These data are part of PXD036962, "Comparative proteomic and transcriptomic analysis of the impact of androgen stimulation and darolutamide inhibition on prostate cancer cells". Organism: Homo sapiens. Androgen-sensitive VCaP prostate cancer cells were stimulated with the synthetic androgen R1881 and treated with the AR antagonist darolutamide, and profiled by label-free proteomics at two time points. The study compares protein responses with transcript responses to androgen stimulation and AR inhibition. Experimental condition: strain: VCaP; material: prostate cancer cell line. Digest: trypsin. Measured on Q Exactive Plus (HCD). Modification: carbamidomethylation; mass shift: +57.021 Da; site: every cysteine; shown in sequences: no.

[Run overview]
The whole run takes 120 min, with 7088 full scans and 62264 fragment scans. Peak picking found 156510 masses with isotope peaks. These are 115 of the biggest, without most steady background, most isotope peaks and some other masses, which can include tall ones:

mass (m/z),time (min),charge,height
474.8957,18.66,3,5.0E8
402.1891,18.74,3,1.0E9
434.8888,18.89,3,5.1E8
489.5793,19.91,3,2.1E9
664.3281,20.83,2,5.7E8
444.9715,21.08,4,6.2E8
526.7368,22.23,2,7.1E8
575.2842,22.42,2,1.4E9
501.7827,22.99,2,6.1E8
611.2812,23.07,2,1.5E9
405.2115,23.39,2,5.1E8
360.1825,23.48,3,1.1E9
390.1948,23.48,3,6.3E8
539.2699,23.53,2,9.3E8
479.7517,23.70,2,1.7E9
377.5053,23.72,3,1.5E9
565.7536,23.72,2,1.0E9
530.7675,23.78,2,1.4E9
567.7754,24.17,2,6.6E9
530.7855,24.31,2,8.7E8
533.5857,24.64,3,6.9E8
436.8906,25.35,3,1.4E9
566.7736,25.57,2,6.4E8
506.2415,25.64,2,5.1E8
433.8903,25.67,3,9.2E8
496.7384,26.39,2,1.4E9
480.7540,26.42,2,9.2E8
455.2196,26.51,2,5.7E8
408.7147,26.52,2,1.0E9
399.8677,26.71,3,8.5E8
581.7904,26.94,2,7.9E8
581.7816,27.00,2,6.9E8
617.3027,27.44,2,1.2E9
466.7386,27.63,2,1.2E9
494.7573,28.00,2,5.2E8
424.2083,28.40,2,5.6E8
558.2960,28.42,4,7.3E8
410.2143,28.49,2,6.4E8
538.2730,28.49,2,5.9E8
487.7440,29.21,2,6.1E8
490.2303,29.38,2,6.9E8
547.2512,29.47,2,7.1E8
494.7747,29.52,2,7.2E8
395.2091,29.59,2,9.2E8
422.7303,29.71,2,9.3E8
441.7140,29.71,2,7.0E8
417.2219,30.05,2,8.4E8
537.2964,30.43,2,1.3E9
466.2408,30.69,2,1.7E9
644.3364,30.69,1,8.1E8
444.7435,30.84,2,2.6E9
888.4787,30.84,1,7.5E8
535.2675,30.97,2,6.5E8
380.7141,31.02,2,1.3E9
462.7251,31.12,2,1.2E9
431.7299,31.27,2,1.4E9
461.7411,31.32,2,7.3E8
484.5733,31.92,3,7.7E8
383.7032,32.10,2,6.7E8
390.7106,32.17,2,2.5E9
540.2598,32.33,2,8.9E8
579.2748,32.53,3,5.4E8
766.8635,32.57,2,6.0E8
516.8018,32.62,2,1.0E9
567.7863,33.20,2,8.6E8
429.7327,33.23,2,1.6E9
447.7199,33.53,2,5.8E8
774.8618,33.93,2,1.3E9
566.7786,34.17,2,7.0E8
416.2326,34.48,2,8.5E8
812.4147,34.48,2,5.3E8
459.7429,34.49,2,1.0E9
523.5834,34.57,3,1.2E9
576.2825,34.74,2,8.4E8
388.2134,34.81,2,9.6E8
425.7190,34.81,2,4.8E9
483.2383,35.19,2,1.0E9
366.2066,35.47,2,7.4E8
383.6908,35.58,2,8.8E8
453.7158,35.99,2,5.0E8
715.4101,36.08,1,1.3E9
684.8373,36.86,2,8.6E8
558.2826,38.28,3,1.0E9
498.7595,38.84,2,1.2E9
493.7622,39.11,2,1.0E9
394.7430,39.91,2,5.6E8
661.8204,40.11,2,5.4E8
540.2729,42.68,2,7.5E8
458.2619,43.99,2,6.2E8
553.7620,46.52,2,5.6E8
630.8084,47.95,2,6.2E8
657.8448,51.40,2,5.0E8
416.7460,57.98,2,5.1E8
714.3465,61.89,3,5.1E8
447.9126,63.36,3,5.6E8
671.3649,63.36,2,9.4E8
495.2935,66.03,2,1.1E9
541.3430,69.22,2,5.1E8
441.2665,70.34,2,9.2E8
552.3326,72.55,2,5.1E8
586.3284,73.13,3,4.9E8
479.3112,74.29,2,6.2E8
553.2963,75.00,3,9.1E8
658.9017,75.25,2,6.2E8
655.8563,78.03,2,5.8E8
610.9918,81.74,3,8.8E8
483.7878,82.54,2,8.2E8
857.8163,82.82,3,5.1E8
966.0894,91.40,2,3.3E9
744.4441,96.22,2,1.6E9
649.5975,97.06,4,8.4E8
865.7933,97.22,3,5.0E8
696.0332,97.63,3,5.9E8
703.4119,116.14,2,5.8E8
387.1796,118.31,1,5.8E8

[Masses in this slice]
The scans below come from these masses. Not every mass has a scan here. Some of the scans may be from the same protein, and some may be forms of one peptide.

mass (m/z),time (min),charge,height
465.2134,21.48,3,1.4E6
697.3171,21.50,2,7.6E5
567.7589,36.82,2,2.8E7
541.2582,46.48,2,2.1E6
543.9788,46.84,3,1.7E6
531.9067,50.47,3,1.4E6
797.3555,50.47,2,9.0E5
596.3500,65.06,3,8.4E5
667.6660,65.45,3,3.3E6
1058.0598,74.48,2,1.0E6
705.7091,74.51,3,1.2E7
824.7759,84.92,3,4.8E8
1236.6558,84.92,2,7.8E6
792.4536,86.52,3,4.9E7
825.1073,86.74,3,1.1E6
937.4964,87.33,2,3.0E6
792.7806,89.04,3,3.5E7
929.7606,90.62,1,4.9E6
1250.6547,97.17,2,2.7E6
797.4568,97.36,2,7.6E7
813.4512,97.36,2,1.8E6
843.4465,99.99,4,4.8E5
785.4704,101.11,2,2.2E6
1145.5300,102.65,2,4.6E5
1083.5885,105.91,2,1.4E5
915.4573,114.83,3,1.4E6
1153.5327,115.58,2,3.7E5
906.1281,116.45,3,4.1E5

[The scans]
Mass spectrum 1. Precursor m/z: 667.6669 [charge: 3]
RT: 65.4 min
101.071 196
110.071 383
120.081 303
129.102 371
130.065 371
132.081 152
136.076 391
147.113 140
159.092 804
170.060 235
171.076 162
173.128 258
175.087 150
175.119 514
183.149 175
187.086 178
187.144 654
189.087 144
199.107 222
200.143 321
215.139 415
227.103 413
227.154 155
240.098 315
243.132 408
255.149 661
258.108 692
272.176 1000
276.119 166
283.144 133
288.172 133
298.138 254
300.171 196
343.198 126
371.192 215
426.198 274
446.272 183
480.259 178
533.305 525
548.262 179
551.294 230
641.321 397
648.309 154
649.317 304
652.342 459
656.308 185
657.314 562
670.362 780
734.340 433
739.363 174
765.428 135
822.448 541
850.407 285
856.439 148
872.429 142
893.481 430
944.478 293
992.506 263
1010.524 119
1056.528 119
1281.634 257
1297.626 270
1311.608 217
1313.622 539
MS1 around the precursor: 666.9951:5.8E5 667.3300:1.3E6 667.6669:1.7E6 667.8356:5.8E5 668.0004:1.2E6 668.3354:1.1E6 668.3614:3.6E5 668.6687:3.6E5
Best hit: no reliable match

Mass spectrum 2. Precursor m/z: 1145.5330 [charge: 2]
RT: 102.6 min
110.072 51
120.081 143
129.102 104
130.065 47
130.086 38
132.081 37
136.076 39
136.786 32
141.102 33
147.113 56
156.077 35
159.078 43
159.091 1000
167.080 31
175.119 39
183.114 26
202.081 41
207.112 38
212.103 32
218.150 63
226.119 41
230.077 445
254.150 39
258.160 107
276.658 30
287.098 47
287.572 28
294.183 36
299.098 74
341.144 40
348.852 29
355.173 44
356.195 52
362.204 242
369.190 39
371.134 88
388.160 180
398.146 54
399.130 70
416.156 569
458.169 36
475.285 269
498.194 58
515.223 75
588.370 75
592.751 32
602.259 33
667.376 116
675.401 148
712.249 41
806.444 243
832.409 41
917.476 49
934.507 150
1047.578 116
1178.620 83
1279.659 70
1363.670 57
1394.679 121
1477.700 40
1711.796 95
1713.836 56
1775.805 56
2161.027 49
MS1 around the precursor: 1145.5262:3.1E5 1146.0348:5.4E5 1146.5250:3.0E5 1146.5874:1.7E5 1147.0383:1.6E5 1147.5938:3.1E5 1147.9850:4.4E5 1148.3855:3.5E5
Best hit: DNWVSFM(+15.99)DTMLQMSILGSAK
Chance of being right: 99%
Fragment ions: 120.081 (imm F), 129.102 (y1-H2O), 130.086 (y1-NH3), 147.113 (y1), 159.091 (imm W), 202.081 (a2), 218.150 (y2), 230.077 (b2), 362.204 (y4), 388.160 (a3), 398.146 (b3-H2O), 399.130 (b3-NH3), 416.156 (b3), 475.285 (y5), 498.194 (b4-NH3), 515.223 (b4), 588.370 (y6), 602.259 (b5), 675.401 (y7), 806.444 (y8), 917.476 (y9-NH3), 934.507 (y9), 1047.578 (y10), 1178.620 (y11), 1279.659 (y12), 1394.679 (y13), 1775.805 (y16)

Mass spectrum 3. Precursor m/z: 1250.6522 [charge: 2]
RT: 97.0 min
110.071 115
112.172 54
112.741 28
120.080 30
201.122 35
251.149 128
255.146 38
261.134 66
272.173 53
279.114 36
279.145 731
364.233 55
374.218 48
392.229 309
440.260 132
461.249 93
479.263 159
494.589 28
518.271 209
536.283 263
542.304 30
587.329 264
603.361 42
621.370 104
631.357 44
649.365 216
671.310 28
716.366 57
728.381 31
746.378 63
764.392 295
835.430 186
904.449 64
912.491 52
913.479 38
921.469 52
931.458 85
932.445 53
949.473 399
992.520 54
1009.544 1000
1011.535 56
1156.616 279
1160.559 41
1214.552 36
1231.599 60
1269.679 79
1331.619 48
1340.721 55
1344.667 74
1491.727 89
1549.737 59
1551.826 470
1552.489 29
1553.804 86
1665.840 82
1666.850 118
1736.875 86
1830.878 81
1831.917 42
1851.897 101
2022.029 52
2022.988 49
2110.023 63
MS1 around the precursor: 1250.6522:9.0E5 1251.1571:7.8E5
Best hit: (+27.99)-LHLSGIDANPNALFPPVEFPAPR
Chance of being right: 90%
Fragment ions: 110.071 (imm H), 120.080 (imm F), 201.122 (internal-LS), 251.149 (a2), 255.146 (y2-NH3), 261.134 (b2-H2O), 272.173 (y2), 279.145 (b2), 364.233 (a3), 374.218 (b3-H2O), 392.229 (b3), 440.260 (y4), 461.249 (b4-H2O), 479.263 (b4), 518.271 (b5-H2O), 536.283 (b5), 587.329 (y5), 621.370 (a6), 631.357 (b6-H2O), 649.365 (b6), 716.366 (y6), 746.378 (b14++), 764.392 (b7), 835.430 (b8), 912.491 (y8), 931.458 (b9-H2O), 932.445 (b9-NH3), 949.473 (b9), 992.520 (y9-NH3), 1009.544 (y9), 1011.535 (y19++), 1156.616 (y10), 1160.559 (b11), 1231.599 (b12), 1269.679 (y11), 1340.721 (y12), 1344.667 (b13), 1551.826 (y14), 2022.029 (y19)

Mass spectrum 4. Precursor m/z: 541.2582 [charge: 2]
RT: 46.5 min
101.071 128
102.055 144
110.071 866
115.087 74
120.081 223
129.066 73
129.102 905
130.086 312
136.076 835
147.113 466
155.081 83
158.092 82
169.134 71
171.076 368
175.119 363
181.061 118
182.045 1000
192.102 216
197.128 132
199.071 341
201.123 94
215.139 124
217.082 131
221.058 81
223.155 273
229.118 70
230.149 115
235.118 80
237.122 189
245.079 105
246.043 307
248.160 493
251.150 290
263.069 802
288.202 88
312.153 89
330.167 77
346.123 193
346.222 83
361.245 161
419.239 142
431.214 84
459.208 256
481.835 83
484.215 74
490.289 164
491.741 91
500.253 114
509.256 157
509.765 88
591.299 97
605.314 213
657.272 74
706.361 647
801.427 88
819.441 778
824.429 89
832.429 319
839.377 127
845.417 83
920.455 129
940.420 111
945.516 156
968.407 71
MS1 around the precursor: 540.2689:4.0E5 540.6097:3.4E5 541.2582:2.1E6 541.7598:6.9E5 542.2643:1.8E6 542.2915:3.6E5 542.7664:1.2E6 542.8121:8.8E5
Best hit: DM(+15.99)LTDEITK
Chance of being right: 99%
Fragment ions: 102.055 (imm E), 129.102 (y1-H2O), 130.086 (y1-NH3), 147.113 (y1), 199.071 (b2-CH4SO), 230.149 (y2-H2O), 248.160 (y2), 263.069 (b2), 312.153 (b3-CH4SO), 330.167 (internal-LTD), 346.123 (internal-TDE), 361.245 (y3), 459.208 (internal-LTDE), 490.289 (y4), 509.256 (p-CH4SO++), 605.314 (y5), 657.272 (b6-CH4SO), 706.361 (y6), 801.427 (y7-H2O), 819.441 (y7)

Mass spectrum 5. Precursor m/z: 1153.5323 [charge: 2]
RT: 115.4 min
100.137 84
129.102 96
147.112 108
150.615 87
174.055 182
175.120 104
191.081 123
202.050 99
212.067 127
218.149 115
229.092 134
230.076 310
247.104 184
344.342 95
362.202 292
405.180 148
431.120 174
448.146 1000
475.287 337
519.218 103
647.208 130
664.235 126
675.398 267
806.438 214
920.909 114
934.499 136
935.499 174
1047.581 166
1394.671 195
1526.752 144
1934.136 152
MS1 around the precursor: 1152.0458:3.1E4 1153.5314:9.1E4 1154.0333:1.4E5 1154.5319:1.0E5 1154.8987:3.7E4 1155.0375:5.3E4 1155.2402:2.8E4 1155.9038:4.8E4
Against scan 2, the neutral mass is about 16.00 Da heavier. Shared peaks include scan 2's y1, y2, y4, y5, y7, y8, y9 and y10.
Best hit: DNWVSFM(+15.99)DTM(+15.99)LQMSILGSAK
Chance of being right: 90%
Fragment ions: 129.102 (y1-H2O), 147.112 (y1), 212.067 (b2-H2O), 218.149 (y2), 230.076 (b2), 362.202 (y4), 475.287 (y5), 675.398 (y7), 806.438 (y8), 934.499 (y9), 1047.581 (y10)

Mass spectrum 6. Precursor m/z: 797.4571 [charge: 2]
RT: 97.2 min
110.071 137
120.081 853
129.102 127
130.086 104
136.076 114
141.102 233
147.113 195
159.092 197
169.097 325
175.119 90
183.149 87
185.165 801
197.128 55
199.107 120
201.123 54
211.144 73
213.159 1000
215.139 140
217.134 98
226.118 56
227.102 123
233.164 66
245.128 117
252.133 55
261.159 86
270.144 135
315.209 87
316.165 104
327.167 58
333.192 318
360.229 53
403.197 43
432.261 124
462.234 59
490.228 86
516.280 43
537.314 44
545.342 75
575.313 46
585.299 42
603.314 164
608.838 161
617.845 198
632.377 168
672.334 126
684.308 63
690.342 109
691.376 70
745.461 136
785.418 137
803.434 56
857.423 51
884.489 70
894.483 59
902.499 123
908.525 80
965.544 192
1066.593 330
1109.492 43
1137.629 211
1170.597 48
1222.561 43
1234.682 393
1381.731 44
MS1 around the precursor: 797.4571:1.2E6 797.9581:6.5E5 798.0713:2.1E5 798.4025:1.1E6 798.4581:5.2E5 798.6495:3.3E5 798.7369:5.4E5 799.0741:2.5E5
Best hit: VLFPATGYLSIVWK
Chance of being right: 99%
Fragment ions: 120.081 (imm F), 129.102 (y1-H2O), 130.086 (y1-NH3), 136.076 (imm Y), 141.102 (internal-PA-CO), 147.113 (y1), 159.092 (imm W), 169.097 (internal-PA), 185.165 (a2), 201.123 (internal-LS), 213.159 (b2), 217.134 (internal-FP-CO), 233.164 (internal-LF-CO), 245.128 (internal-FP), 252.133 (internal-PAT-H2O), 261.159 (internal-LF), 270.144 (internal-PAT), 316.165 (y2-NH3), 327.167 (internal-PATG), 333.192 (y2), 360.229 (b3), 432.261 (y3), 490.228 (internal-PATGY), 545.342 (y4), 603.314 (internal-PATGYL), 608.838 (y11-H2O++), 617.845 (y11++), 632.377 (y5), 691.376 (y12++), 745.461 (y6), 908.525 (y7), 965.544 (y8), 1066.593 (y9), 1137.629 (y10), 1234.682 (y11)

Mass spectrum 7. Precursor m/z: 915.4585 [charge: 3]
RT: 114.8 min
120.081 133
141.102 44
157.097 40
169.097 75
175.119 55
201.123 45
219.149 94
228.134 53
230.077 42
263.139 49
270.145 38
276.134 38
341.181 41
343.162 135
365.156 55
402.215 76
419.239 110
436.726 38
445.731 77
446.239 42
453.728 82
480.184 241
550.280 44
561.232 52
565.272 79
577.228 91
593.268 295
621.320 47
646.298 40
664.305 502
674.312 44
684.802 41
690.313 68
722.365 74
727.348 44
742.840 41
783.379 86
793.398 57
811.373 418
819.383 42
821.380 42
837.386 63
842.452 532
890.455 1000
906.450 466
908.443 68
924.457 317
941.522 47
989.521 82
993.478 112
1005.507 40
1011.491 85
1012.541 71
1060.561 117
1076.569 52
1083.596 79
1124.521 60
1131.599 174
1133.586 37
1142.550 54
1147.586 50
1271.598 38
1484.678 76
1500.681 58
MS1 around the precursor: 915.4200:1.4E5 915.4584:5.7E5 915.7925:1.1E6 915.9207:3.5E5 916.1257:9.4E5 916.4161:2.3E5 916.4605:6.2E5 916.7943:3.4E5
Best hit: (+27.99)-HSQDLAFLSMLNDIAAVPATAMPFR
Chance of being right: 60%
Fragment ions: 120.081 (imm F), 175.119 (y1), 270.145 (internal-PAT), 341.181 (internal-PATA), 343.162 (internal-LND), 402.215 (y3-NH3), 419.239 (y3), 436.726 (y8-H2O++), 445.731 (y8++), 550.280 (y4), 621.320 (y5), 722.365 (y6), 793.398 (y7), 890.455 (y8), 989.521 (y9), 1060.561 (y10), 1131.599 (y11), 1271.598 (b11), 1500.681 (b13)

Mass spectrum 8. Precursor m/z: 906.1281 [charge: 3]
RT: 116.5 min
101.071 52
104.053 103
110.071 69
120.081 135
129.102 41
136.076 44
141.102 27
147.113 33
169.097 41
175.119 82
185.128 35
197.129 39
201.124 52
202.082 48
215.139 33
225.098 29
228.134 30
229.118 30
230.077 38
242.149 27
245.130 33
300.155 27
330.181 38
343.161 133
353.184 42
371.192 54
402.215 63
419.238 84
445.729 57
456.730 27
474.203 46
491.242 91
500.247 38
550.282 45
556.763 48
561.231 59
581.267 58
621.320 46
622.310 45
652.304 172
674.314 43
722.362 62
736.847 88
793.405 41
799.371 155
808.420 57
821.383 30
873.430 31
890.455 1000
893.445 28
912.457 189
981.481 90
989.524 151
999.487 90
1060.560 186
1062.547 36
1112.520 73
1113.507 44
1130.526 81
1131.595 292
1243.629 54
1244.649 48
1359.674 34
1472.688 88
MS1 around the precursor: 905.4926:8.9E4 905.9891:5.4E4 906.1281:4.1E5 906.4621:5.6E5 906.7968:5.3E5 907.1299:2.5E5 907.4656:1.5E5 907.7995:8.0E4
Best hit: HSQDLAFLSMLNDIAAVPATAMPFR
Chance of being right: 99%
Fragment ions: 101.071 (imm Q), 104.053 (imm M), 110.071 (imm H), 120.081 (imm F), 141.102 (internal-PA-CO), 169.097 (internal-PA), 175.119 (y1), 185.128 (internal-LA), 197.129 (internal-VP), 201.124 (internal-LS), 202.082 (internal-ND-CO), 225.098 (b2), 228.134 (internal-LN), 229.118 (internal-DL), 230.077 (internal-ND), 242.149 (internal-AAV), 245.130 (internal-ML), 300.155 (internal-DLA), 343.161 (internal-LND), 371.192 (internal-DIAA), 402.215 (y3-NH3), 419.238 (y3), 445.729 (y8++), 456.730 (b8++), 474.203 (internal-MLND), 491.242 (b9-H2O++), 500.247 (b9++), 550.282 (y4), 556.763 (b10-H2O++), 581.267 (b5), 621.320 (y5), 622.310 (b11++), 652.304 (b6), 722.362 (y6), 736.847 (b13++), 793.405 (y7), 799.371 (b7), 873.430 (y8-NH3), 890.455 (y8), 912.457 (b8), 981.481 (b9-H2O), 989.524 (y9), 999.487 (b9), 1060.560 (y10), 1112.520 (b10-H2O), 1113.507 (b10-NH3), 1130.526 (b10), 1131.595 (y11), 1472.688 (b13)

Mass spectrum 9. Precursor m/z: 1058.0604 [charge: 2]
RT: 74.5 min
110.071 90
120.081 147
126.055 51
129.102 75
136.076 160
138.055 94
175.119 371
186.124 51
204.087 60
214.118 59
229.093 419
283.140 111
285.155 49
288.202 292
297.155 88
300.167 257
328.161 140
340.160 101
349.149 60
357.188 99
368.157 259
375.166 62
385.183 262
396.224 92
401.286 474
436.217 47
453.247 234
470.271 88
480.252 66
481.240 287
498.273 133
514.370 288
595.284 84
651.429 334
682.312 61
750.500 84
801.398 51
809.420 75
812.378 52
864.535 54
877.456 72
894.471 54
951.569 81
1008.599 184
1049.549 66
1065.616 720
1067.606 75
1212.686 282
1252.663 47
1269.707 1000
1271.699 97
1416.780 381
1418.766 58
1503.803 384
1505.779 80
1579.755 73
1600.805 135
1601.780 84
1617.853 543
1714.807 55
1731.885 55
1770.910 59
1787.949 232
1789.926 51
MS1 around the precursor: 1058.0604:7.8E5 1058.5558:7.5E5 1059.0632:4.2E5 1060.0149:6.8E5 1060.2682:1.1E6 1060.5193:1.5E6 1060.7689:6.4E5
Best hit: GGNVGINSFGFGGSNVHIILR
Chance of being right: 99%
Fragment ions: 110.071 (imm H), 120.081 (imm F), 175.119 (y1), 186.124 (internal-NV-CO), 214.118 (internal-NV), 229.093 (b3), 285.155 (internal-GIN), 288.202 (y2), 300.167 (a4), 328.161 (b4), 349.149 (internal-NSF), 357.188 (a5), 368.157 (b5-NH3), 385.183 (b5), 401.286 (y3), 470.271 (a6), 480.252 (b6-H2O), 481.240 (b6-NH3), 498.273 (b6), 514.370 (y4), 595.284 (b7-NH3), 651.429 (y5), 682.312 (b8-NH3), 750.500 (y6), 809.420 (y15++), 864.535 (y7), 894.471 (y17++), 951.569 (y8), 1008.599 (y9), 1049.549 (p-NH3++), 1065.616 (y10), 1212.686 (y11), 1252.663 (y12-NH3), 1269.707 (y12), 1416.780 (y13), 1503.803 (y14), 1600.805 (y15-NH3), 1617.853 (y15), 1714.807 (b18), 1770.910 (y17-NH3), 1787.949 (y17)

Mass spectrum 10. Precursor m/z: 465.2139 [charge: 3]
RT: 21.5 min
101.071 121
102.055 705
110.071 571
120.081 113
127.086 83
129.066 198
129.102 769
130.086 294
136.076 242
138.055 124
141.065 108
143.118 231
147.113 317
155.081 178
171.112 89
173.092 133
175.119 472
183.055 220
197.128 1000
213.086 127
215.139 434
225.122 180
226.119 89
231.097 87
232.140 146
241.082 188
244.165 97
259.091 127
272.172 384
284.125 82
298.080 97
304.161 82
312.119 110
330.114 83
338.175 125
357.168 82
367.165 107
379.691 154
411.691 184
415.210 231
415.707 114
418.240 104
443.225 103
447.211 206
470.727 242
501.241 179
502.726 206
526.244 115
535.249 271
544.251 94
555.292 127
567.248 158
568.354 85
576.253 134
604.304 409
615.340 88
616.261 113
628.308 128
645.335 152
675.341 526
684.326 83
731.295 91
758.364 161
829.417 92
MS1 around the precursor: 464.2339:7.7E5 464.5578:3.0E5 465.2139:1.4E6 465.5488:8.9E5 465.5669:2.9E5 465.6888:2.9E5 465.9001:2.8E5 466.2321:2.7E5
Best hit: ELEEAM(+15.99)AGERDK
Chance of being right: 99%
Fragment ions: 102.055 (a1), 129.102 (y1-H2O), 130.086 (y1-NH3), 147.113 (y1), 215.139 (a2), 225.122 (b2-H2O), 338.175 (y6++), 379.691 (y7-CH4SO++), 411.691 (y7++), 415.210 (y8-CH4SO++), 418.240 (y3), 447.211 (y8++), 502.726 (y9-H2O++), 544.251 (y10-CH4SO++), 567.248 (y10-H2O++), 576.253 (y10++), 604.304 (y5), 675.341 (y6), 829.417 (y8-CH4SO)

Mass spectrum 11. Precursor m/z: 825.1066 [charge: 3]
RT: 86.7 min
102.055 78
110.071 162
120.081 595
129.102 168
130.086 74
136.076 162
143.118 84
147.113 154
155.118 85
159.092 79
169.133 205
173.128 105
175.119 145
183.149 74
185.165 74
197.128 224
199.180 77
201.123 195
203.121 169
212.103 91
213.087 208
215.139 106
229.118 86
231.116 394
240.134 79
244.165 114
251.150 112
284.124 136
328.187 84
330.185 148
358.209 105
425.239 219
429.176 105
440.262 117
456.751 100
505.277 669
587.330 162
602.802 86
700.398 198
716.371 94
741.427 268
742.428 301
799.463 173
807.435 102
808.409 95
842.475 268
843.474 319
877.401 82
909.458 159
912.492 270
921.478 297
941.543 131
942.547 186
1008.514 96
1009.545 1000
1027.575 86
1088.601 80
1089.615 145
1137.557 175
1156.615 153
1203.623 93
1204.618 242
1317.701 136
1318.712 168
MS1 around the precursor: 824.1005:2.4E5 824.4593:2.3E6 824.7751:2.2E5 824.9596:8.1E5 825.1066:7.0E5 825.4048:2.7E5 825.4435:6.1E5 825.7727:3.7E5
Best hit: LHLSGIDANPNALFPPVEFPAPR isolated at M+1
Chance of being right: 55%
Lower-ranked matches: LHLSGIDANPN(+0.98)ALFPPVEFPAPR [30%]
A deamidated peptide is hard to tell from a heavier isotope of the unmodified one.
Fragment ions, taking the likeliest candidate: 102.055 (imm E), 110.071 (imm H), 120.081 (imm F), 175.119 (y1), 251.150 (b2), 440.262 (y4), 456.751 (y8++), 505.277 (y9++), 587.330 (y5), 716.371 (y6), 807.435 (b8), 912.492 (y8), 921.478 (b9), 1008.514 (b19-NH3++), 1009.545 (y9), 1156.615 (y10)

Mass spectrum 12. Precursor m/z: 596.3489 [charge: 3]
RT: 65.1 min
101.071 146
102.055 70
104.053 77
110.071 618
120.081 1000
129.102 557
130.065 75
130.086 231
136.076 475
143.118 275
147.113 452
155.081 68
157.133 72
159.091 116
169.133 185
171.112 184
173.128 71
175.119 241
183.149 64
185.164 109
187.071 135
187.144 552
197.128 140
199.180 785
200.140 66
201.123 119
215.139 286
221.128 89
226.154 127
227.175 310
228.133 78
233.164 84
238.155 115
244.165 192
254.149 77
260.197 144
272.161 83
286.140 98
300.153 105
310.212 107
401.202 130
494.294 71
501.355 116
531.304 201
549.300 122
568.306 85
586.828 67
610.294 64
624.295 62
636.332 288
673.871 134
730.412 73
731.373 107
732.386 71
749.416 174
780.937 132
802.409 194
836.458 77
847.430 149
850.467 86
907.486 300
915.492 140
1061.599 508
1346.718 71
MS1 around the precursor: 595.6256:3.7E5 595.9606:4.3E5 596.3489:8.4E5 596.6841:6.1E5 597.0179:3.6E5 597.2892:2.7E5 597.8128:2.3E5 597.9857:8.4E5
Best hit: ILTLGEVPKDQVYALK
Chance of being right: 99%
Fragment ions: 101.071 (imm Q), 102.055 (imm E), 129.102 (y1-H2O), 130.086 (y1-NH3), 136.076 (imm Y), 147.113 (y1), 199.180 (a2), 227.175 (b2), 254.149 (internal-TLG-H2O), 260.197 (y2), 272.161 (internal-TLG), 286.140 (internal-GEV), 300.153 (internal-LGE), 310.212 (b3-H2O), 401.202 (internal-TLGE), 494.294 (y4), 531.304 (y9++), 568.306 (internal-PKDQV), 673.871 (y12++), 730.412 (y13++), 731.373 (internal-PKDQVY), 780.937 (y14++), 836.458 (y7), 1061.599 (y9), 1346.718 (y12)

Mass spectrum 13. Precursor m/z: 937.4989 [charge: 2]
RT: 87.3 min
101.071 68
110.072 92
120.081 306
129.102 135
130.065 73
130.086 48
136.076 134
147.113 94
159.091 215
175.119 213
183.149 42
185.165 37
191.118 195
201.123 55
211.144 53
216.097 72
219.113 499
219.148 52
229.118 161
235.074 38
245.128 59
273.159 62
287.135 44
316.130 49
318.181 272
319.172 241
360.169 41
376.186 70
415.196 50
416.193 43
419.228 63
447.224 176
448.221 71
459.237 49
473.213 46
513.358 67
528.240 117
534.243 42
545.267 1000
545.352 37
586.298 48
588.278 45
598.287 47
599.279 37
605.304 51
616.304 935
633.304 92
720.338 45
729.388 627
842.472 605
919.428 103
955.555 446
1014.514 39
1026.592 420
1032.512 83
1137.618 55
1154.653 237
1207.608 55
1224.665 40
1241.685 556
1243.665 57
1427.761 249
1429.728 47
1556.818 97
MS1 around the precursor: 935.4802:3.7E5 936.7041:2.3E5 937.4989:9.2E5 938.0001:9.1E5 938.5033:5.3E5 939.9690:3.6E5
Best hit: unidentified

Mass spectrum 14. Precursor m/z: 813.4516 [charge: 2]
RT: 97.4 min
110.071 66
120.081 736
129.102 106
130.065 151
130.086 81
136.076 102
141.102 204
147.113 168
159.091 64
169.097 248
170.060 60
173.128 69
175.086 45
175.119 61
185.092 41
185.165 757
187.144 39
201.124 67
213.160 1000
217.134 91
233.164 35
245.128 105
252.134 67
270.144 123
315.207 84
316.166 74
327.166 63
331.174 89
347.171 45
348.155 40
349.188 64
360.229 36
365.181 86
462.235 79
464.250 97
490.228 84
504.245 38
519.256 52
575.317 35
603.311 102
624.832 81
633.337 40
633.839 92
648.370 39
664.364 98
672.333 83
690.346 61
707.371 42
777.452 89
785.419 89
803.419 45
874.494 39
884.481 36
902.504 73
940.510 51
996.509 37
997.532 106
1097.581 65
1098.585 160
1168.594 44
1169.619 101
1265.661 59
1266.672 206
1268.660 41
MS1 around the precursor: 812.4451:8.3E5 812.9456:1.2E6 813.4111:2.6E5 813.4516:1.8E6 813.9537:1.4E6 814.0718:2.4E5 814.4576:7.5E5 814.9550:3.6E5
Relative to scan 6, the neutral mass is about 31.99 Da heavier. Shared peaks include scan 6's b2, b3 and y1. Moved by the same mass: scan 6's y2 to 365.181, y3 to 464.250, y5 to 664.364, y6 to 777.452, y7 to 940.510.
Best hit: VLFPATGYLSIVW(+31.99)K
Chance of being right: 90%
Fragment ions: 120.081 (imm F), 129.102 (y1-H2O), 130.086 (y1-NH3), 136.076 (imm Y), 141.102 (internal-PA-CO), 147.113 (y1), 159.091 (imm W), 169.097 (internal-PA), 173.128 (internal-LS-CO), 185.165 (a2), 201.124 (internal-LS), 213.160 (b2), 217.134 (internal-FP-CO), 245.128 (internal-FP), 252.134 (internal-PAT-H2O), 270.144 (internal-PAT), 316.166 (internal-FPA), 327.166 (internal-PATG), 347.171 (y2-H2O), 348.155 (y2-NH3), 360.229 (b3), 365.181 (y2), 464.250 (y3), 490.228 (internal-PATGY), 603.311 (internal-PATGYL), 624.832 (y11-H2O++), 633.839 (y11++), 664.364 (y5), 707.371 (y12++), 777.452 (y6), 940.510 (y7), 997.532 (y8), 1098.585 (y9), 1169.619 (y10), 1266.672 (y11)

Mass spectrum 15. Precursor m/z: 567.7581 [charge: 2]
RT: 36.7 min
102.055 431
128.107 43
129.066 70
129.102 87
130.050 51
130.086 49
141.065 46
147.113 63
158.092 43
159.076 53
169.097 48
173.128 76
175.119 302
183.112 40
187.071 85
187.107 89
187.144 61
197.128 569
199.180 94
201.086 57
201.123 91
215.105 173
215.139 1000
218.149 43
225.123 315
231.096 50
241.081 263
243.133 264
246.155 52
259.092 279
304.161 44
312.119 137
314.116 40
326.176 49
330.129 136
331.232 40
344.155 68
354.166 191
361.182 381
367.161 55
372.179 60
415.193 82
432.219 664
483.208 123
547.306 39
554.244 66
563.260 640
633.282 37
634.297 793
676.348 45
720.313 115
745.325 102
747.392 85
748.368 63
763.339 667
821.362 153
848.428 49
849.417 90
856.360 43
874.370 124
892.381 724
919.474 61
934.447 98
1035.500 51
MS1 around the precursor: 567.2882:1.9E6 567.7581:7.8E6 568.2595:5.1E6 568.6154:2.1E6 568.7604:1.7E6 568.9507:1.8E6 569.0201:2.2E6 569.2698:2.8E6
Best hit: ELEEAMAGER
Chance of being right: 99%
Fragment ions: 102.055 (a1), 129.066 (internal-AG), 158.092 (y1-NH3), 159.076 (internal-GE-CO), 175.119 (y1), 187.071 (internal-GE), 201.086 (internal-EA), 215.139 (a2), 225.123 (b2-H2O), 231.096 (internal-EE-CO), 241.081 (internal-EE-H2O), 243.133 (b2), 259.092 (internal-EE), 304.161 (y2), 312.119 (internal-EEA-H2O), 330.129 (internal-EEA), 344.155 (y3-NH3), 354.166 (b3-H2O), 361.182 (y3), 372.179 (b3), 415.193 (y4-NH3), 432.219 (y4), 483.208 (b4-H2O), 554.244 (b5-H2O), 563.260 (y5), 634.297 (y6), 745.325 (y7-H2O), 763.339 (y7), 874.370 (y8-H2O), 892.381 (y8)
Further peaks fit a co-eluting peptide: VTLTSEEEAR, 2+, precursor 567.79. Ions: 201.123 (b2), 246.155 (y2), 633.282 (y5), 720.313 (y6), 821.362 (y7), 934.447 (y8), 1035.500 (y9)

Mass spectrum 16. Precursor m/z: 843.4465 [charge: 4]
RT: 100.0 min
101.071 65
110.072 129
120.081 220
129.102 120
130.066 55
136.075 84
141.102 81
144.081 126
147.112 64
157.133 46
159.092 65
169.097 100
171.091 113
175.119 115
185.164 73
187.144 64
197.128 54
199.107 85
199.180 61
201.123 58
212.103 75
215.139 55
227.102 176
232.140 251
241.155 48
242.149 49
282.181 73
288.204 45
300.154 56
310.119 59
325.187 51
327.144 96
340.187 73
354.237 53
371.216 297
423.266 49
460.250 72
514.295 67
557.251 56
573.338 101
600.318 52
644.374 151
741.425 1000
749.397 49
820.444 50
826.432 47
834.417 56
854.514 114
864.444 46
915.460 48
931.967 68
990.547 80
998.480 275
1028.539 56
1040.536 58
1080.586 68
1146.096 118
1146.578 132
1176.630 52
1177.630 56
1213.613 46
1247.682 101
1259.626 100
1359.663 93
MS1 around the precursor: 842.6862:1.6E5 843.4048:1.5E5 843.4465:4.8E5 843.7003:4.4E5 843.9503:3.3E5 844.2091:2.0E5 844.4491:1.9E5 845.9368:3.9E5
Best hit: (+27.99)-VLLSLEHGLWAPNLHFHSPNPEIPALLDGR
Chance of being right: 85%
Fragment ions: 110.072 (imm H), 120.081 (imm F), 141.102 (internal-AP-CO), 159.092 (imm W), 169.097 (internal-AP), 175.119 (y1), 199.107 (internal-PE-CO), 201.123 (internal-LS), 212.103 (internal-PN), 227.102 (internal-PE), 232.140 (y2), 241.155 (b2), 282.181 (internal-IPA), 325.187 (internal-PNL), 340.187 (internal-PEI), 354.237 (b3), 371.216 (y7++), 423.266 (b4-H2O), 460.250 (y4), 573.338 (y5), 644.374 (y6), 741.425 (y7), 749.397 (y14-H2O++), 820.444 (b7), 854.514 (y8), 990.547 (b9), 1040.536 (b18++), 1080.586 (y10), 1146.096 (b20++), 1176.630 (b10), 1177.630 (y11-NH3), 1247.682 (b11)

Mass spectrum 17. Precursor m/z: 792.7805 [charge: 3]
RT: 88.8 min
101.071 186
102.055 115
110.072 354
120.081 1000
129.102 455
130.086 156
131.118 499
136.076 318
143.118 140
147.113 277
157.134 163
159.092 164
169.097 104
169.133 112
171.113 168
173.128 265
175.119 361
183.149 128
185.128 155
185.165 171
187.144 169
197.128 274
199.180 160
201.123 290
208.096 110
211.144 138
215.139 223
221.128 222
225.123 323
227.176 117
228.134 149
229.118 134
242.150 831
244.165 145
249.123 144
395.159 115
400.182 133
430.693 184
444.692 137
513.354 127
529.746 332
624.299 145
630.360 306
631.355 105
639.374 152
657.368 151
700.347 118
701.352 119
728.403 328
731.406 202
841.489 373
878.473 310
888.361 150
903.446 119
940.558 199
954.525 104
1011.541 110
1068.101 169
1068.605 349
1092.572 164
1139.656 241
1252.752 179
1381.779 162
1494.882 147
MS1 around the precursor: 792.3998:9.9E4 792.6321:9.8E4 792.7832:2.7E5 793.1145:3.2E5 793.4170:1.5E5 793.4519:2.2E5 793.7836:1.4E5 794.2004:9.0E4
Best hit: LQLNGN(+0.98)LQLELAQVLAQERPK
Chance of being right: 55%
Lower-ranked matches: LQLN(+0.98)GNLQLELAQVLAQERPK [40%]
Positional isomers that this scan does not fully resolve.
Fragment ions, taking the likeliest candidate: 101.071 (imm Q), 102.055 (imm E), 129.102 (y1-H2O), 130.086 (y1-NH3), 147.113 (y1), 225.123 (b2-NH3), 242.150 (b2), 244.165 (y2), 400.182 (internal-LNGN(+0.98)), 624.299 (b6-NH3), 657.368 (y5), 728.403 (y6), 841.489 (y7), 940.558 (y8), 954.525 (y17++), 1068.101 (y19++), 1068.605 (y9), 1139.656 (y10), 1381.779 (y12)

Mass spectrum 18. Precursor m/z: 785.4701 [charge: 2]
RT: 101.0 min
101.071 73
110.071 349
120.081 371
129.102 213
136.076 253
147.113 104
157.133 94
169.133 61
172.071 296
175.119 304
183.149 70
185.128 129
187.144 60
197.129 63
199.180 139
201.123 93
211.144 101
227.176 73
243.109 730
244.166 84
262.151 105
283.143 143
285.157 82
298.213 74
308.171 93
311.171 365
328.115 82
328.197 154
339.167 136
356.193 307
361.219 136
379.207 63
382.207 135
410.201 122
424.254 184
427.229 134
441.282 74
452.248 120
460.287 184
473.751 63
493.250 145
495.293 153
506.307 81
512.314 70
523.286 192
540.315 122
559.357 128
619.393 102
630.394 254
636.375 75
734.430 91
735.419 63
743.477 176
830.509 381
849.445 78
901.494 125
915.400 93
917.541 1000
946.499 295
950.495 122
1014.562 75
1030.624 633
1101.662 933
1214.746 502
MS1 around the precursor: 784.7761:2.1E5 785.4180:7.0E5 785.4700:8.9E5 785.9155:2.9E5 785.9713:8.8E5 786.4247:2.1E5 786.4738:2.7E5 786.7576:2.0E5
Best hit: GNALLALSSLAVVVSR
Chance of being right: 98%
Fragment ions: 157.133 (internal-AL-CO), 172.071 (b2), 175.119 (y1), 185.128 (internal-AL), 199.180 (internal-LL-CO), 201.123 (internal-LS), 227.176 (internal-LL), 243.109 (b3), 262.151 (y2), 298.213 (internal-ALL), 328.197 (a4), 339.167 (b4-NH3), 356.193 (b4), 361.219 (y3), 452.248 (b5-NH3), 460.287 (y4), 523.286 (b6-NH3), 540.315 (b6), 559.357 (y5), 630.394 (y6), 636.375 (b7-NH3), 743.477 (y7), 830.509 (y8), 917.541 (y9), 1030.624 (y10), 1101.662 (y11), 1214.746 (y12)

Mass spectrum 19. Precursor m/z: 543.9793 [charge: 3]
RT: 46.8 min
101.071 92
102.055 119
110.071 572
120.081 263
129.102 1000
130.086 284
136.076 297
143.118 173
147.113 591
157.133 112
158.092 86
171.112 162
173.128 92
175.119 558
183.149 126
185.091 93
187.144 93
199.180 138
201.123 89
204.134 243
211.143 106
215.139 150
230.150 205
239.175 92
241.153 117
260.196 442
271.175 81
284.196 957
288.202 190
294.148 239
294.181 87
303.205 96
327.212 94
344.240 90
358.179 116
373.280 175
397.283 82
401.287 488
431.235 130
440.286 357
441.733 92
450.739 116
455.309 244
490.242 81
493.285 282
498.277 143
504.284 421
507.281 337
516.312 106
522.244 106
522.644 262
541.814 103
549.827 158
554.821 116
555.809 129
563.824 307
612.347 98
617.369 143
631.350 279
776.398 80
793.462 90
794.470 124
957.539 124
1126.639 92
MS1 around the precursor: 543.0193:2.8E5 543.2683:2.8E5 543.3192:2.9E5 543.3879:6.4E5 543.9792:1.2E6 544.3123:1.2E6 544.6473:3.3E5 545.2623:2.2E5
Best hit: RGLKPSCTIIPLM(+15.99)K
Chance of being right: 99%
Fragment ions: 129.102 (y1-H2O), 130.086 (y1-NH3), 147.113 (y1), 230.150 (y2-CH4SO), 294.148 (y2), 327.212 (b3), 358.179 (internal-PLM(+15.99)), 440.286 (y4-CH4SO), 441.733 (b8-H2O++), 450.739 (b8++), 455.309 (b4), 498.277 (b9-H2O++), 504.284 (y4), 507.281 (b9++), 522.644 (p-CH4SO+++), 554.821 (b10-H2O++), 563.824 (b10++), 612.347 (b11++), 617.369 (y5), 1126.639 (b10)

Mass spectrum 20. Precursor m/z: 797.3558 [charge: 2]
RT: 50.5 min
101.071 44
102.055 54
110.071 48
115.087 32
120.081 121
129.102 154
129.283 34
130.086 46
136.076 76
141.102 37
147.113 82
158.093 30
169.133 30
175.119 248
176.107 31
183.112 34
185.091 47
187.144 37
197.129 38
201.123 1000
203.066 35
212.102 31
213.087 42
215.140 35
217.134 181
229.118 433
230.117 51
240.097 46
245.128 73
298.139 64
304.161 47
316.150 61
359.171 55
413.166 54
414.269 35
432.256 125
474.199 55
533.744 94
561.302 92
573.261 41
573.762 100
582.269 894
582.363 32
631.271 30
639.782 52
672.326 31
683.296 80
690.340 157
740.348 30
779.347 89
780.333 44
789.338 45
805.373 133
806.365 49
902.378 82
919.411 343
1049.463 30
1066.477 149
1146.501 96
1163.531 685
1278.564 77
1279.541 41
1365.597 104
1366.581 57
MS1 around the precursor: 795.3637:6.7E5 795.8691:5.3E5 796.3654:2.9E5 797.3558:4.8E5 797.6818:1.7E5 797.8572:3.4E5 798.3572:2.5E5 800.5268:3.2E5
Best hit: DLSDPFNDEEKER
Chance of being right: 99%
Fragment ions: 102.055 (imm E), 120.081 (imm F), 158.093 (y1-NH3), 175.119 (y1), 185.091 (internal-DP-CO), 201.123 (a2), 203.066 (internal-SD), 213.087 (internal-DP), 217.134 (internal-PF-CO), 229.118 (b2), 245.128 (internal-PF), 298.139 (b3-H2O), 304.161 (y2), 316.150 (b3), 359.171 (internal-PFN), 413.166 (b4-H2O), 432.256 (y3), 474.199 (internal-DPFN), 533.744 (y8++), 561.302 (y4), 573.261 (y9-H2O++), 582.269 (y9++), 631.271 (y10-NH3++), 639.782 (y10++), 672.326 (y5-H2O), 683.296 (y11++), 690.340 (y5), 789.338 (b7), 805.373 (y6), 902.378 (y7-NH3), 919.411 (y7), 1066.477 (y8), 1146.501 (y9-NH3), 1163.531 (y9), 1278.564 (y10), 1365.597 (y11)

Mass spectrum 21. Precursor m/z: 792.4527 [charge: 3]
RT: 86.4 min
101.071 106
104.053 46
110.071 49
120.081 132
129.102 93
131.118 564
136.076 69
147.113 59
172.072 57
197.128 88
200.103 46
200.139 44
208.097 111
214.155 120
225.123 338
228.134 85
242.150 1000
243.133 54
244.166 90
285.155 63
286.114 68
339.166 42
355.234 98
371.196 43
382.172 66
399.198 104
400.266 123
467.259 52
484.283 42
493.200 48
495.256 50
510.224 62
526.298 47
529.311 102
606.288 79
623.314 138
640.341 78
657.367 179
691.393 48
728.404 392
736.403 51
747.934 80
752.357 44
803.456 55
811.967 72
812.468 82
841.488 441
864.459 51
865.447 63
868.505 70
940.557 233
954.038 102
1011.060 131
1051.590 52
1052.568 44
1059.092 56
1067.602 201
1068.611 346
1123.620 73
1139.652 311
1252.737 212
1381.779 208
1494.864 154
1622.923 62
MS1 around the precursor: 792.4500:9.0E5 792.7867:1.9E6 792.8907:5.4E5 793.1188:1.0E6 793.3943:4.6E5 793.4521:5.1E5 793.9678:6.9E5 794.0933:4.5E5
Best hit: LQLNGNLQLELAQVLAQERPK
Chance of being right: 99%
Fragment ions: 101.071 (imm Q), 129.102 (y1-H2O), 147.113 (y1), 172.072 (internal-NG), 200.103 (internal-AQ), 200.139 (internal-LN-CO), 214.155 (a2), 225.123 (b2-NH3), 228.134 (internal-LN), 242.150 (b2), 243.133 (internal-LE), 244.166 (y2), 285.155 (internal-LNG), 286.114 (internal-NGN), 355.234 (b3), 399.198 (internal-LNGN), 400.266 (y3), 526.298 (b5), 529.311 (y4), 623.314 (b6-NH3), 640.341 (b6), 657.367 (y5), 691.393 (y12++), 728.404 (y6), 736.403 (b7-NH3), 747.934 (y13++), 803.456 (y14-NH3++), 811.967 (y14++), 812.468 (y14++ M+1), 841.488 (y7), 864.459 (b8-NH3), 868.505 (y15++), 940.557 (y8), 954.038 (y17++), 1011.060 (y18++), 1051.590 (y9-NH3), 1059.092 (y19-NH3++), 1067.602 (y19++), 1068.611 (y9), 1123.620 (b10), 1139.652 (y10), 1252.737 (y11), 1381.779 (y12), 1494.864 (y13), 1622.923 (y14)

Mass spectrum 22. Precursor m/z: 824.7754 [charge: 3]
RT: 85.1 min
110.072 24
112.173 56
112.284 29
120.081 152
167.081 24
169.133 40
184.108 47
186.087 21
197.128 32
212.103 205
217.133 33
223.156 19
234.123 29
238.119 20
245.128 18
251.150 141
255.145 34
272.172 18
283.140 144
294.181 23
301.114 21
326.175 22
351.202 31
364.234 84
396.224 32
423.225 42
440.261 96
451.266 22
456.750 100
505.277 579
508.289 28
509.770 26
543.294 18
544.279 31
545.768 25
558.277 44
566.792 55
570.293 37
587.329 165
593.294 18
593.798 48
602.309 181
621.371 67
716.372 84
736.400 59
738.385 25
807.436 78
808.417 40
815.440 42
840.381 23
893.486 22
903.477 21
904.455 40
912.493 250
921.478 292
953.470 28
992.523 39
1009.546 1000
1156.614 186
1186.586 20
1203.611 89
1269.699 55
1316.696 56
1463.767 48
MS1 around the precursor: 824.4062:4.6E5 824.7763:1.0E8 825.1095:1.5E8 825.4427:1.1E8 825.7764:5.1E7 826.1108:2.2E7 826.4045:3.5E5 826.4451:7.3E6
Against scan 3, this peptide measures about 27.99 Da lighter. Shared peaks include scan 3's y2, y4, y5, y6, y8, y9, y10 and y11. Moved by the same mass: scan 3's b3 to 364.234, b4 to 451.266, b5 to 508.289, b6 to 621.371, b7 to 736.400.
Best hit: LHLSGIDANPNALFPPVEFPAPR
Chance of being right: 99%
Fragment ions: 110.072 (imm H), 120.081 (imm F), 169.133 (internal-PV-CO), 184.108 (internal-NP-CO), 186.087 (internal-AN), 197.128 (internal-PV), 212.103 (internal-NP), 217.133 (b4-H2O++), 223.156 (a2), 245.128 (internal-FP), 251.150 (b2), 255.145 (y2-NH3), 272.172 (y2), 283.140 (internal-ANP), 294.181 (internal-PPV), 301.114 (internal-DAN), 364.234 (b3), 396.224 (internal-PNAL), 423.225 (internal-PPVE), 440.261 (y4), 451.266 (b4), 456.750 (y8++), 505.277 (y9++), 508.289 (b5), 509.770 (b10++), 543.294 (internal-PNALF), 558.277 (b11-NH3++), 566.792 (b11++), 570.293 (internal-PPVEF), 587.329 (y5), 593.798 (b12-NH3++), 602.309 (b12++), 621.371 (b6), 716.372 (y6), 736.400 (b7), 807.436 (b8), 815.440 (y7), 893.486 (a9), 904.455 (b9-NH3), 912.493 (y8), 921.478 (b9), 992.523 (y9-NH3), 1009.546 (y9), 1156.614 (y10), 1186.586 (b12-NH3), 1203.611 (b12), 1269.699 (y11), 1316.696 (b13), 1463.767 (b14)

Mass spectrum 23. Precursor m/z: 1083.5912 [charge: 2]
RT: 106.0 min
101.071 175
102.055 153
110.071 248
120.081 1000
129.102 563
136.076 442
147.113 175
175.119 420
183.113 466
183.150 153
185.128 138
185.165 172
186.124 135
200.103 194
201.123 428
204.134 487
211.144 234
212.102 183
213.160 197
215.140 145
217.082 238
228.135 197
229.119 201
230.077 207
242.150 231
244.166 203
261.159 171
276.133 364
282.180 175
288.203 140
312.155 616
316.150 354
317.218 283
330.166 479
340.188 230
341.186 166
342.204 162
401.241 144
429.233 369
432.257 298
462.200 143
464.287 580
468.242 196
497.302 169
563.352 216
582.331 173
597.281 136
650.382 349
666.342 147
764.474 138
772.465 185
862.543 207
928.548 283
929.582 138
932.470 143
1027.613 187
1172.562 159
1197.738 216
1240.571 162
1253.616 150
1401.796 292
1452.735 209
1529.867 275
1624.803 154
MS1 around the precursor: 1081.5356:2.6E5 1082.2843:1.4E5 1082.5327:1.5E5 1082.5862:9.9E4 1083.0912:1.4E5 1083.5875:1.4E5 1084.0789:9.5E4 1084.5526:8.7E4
Best hit: LSEVLGLNDETMVLSVFIGK isolated at M+2
Chance of being right: 99%
Fragment ions: 102.055 (imm E), 120.081 (imm F), 129.102 (y1-H2O), 147.113 (y1), 183.113 (b2-H2O), 186.124 (y2-H2O), 201.123 (b2), 204.134 (y2), 312.155 (b3-H2O), 316.150 (internal-SEV), 317.218 (y3), 330.166 (b3), 342.204 (internal-EVL), 401.241 (a4), 429.233 (b4), 464.287 (y4), 563.352 (y5), 650.382 (y6), 862.543 (y8), 1452.735 (y13)

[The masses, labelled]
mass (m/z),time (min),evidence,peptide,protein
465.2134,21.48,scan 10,ELEEAM(+15.99)AGERDK,LMNB2
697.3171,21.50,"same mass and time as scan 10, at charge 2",ELEEAM(+15.99)AGERDK,LMNB2
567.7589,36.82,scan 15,ELEEAMAGER,LMNB2
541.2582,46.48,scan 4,DM(+15.99)LTDEITK,FOCAD
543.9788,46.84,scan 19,RGLKPSCTIIPLM(+15.99)K,FASN
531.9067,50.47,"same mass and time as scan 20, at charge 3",DLSDPFNDEEKER,UBN1
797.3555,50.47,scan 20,DLSDPFNDEEKER,UBN1
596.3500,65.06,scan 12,ILTLGEVPKDQVYALK,XPO7
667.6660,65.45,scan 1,no label,-
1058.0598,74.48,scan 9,GGNVGINSFGFGGSNVHIILR,FASN
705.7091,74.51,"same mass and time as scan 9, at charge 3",GGNVGINSFGFGGSNVHIILR,FASN
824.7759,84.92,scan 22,LHLSGIDANPNALFPPVEFPAPR,FASN
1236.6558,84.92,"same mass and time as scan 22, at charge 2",LHLSGIDANPNALFPPVEFPAPR,FASN
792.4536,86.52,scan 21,LQLNGNLQLELAQVLAQERPK,FASN
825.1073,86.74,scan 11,LHLSGIDANPNALFPPVEFPAPR isolated at M+1 (uncertain),FASN
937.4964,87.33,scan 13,no label,-
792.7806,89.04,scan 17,LQLNGN(+0.98)LQLELAQVLAQERPK (site uncertain),FASN
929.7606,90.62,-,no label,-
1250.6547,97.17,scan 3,(+27.99)-LHLSGIDANPNALFPPVEFPAPR,FASN
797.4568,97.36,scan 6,VLFPATGYLSIVWK,FASN
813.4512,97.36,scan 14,VLFPATGYLSIVW(+31.99)K,FASN
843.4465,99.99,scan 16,(+27.99)-VLLSLEHGLWAPNLHFHSPNPEIPALLDGR,FASN
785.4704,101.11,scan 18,GNALLALSSLAVVVSR,FOCAD
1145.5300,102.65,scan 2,DNWVSFM(+15.99)DTMLQMSILGSAK,FASN
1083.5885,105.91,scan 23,LSEVLGLNDETMVLSVFIGK isolated at M+2,XPO7
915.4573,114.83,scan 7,(+27.99)-HSQDLAFLSMLNDIAAVPATAMPFR (uncertain),"FASN, if the peptide is right"
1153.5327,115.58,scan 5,DNWVSFM(+15.99)DTM(+15.99)LQMSILGSAK,FASN
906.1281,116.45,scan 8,HSQDLAFLSMLNDIAAVPATAMPFR,FASN

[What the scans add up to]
- Scans 2, 3, 5, 6, 8, 9, 11, 14, 16, 17, 19, 21 and 22: 8 peptides of Fatty acid synthase (FASN, P49327). These scans cover residues 344-373, 385-405, 444-468, 773-786, 803-825, 884-897, 1024-1043 and 1188-1208 of its 2511 residues. Scan 7 may belong here too.
- Scans 4 and 18: 2 peptides of Focadhesin (FOCAD, Q5VW36). These scans cover residues 939-947 and 958-973 of its 1801 residues.
- Scans 10 and 15: 2 peptides of Lamin-B2 (LMNB2, Q03252). These scans cover residues 337-348 of its 620 residues.
- Scans 12 and 23: 2 peptides of Exportin-7 (XPO7, Q9UIA9). These scans cover residues 576-595 and 813-828 of its 1087 residues.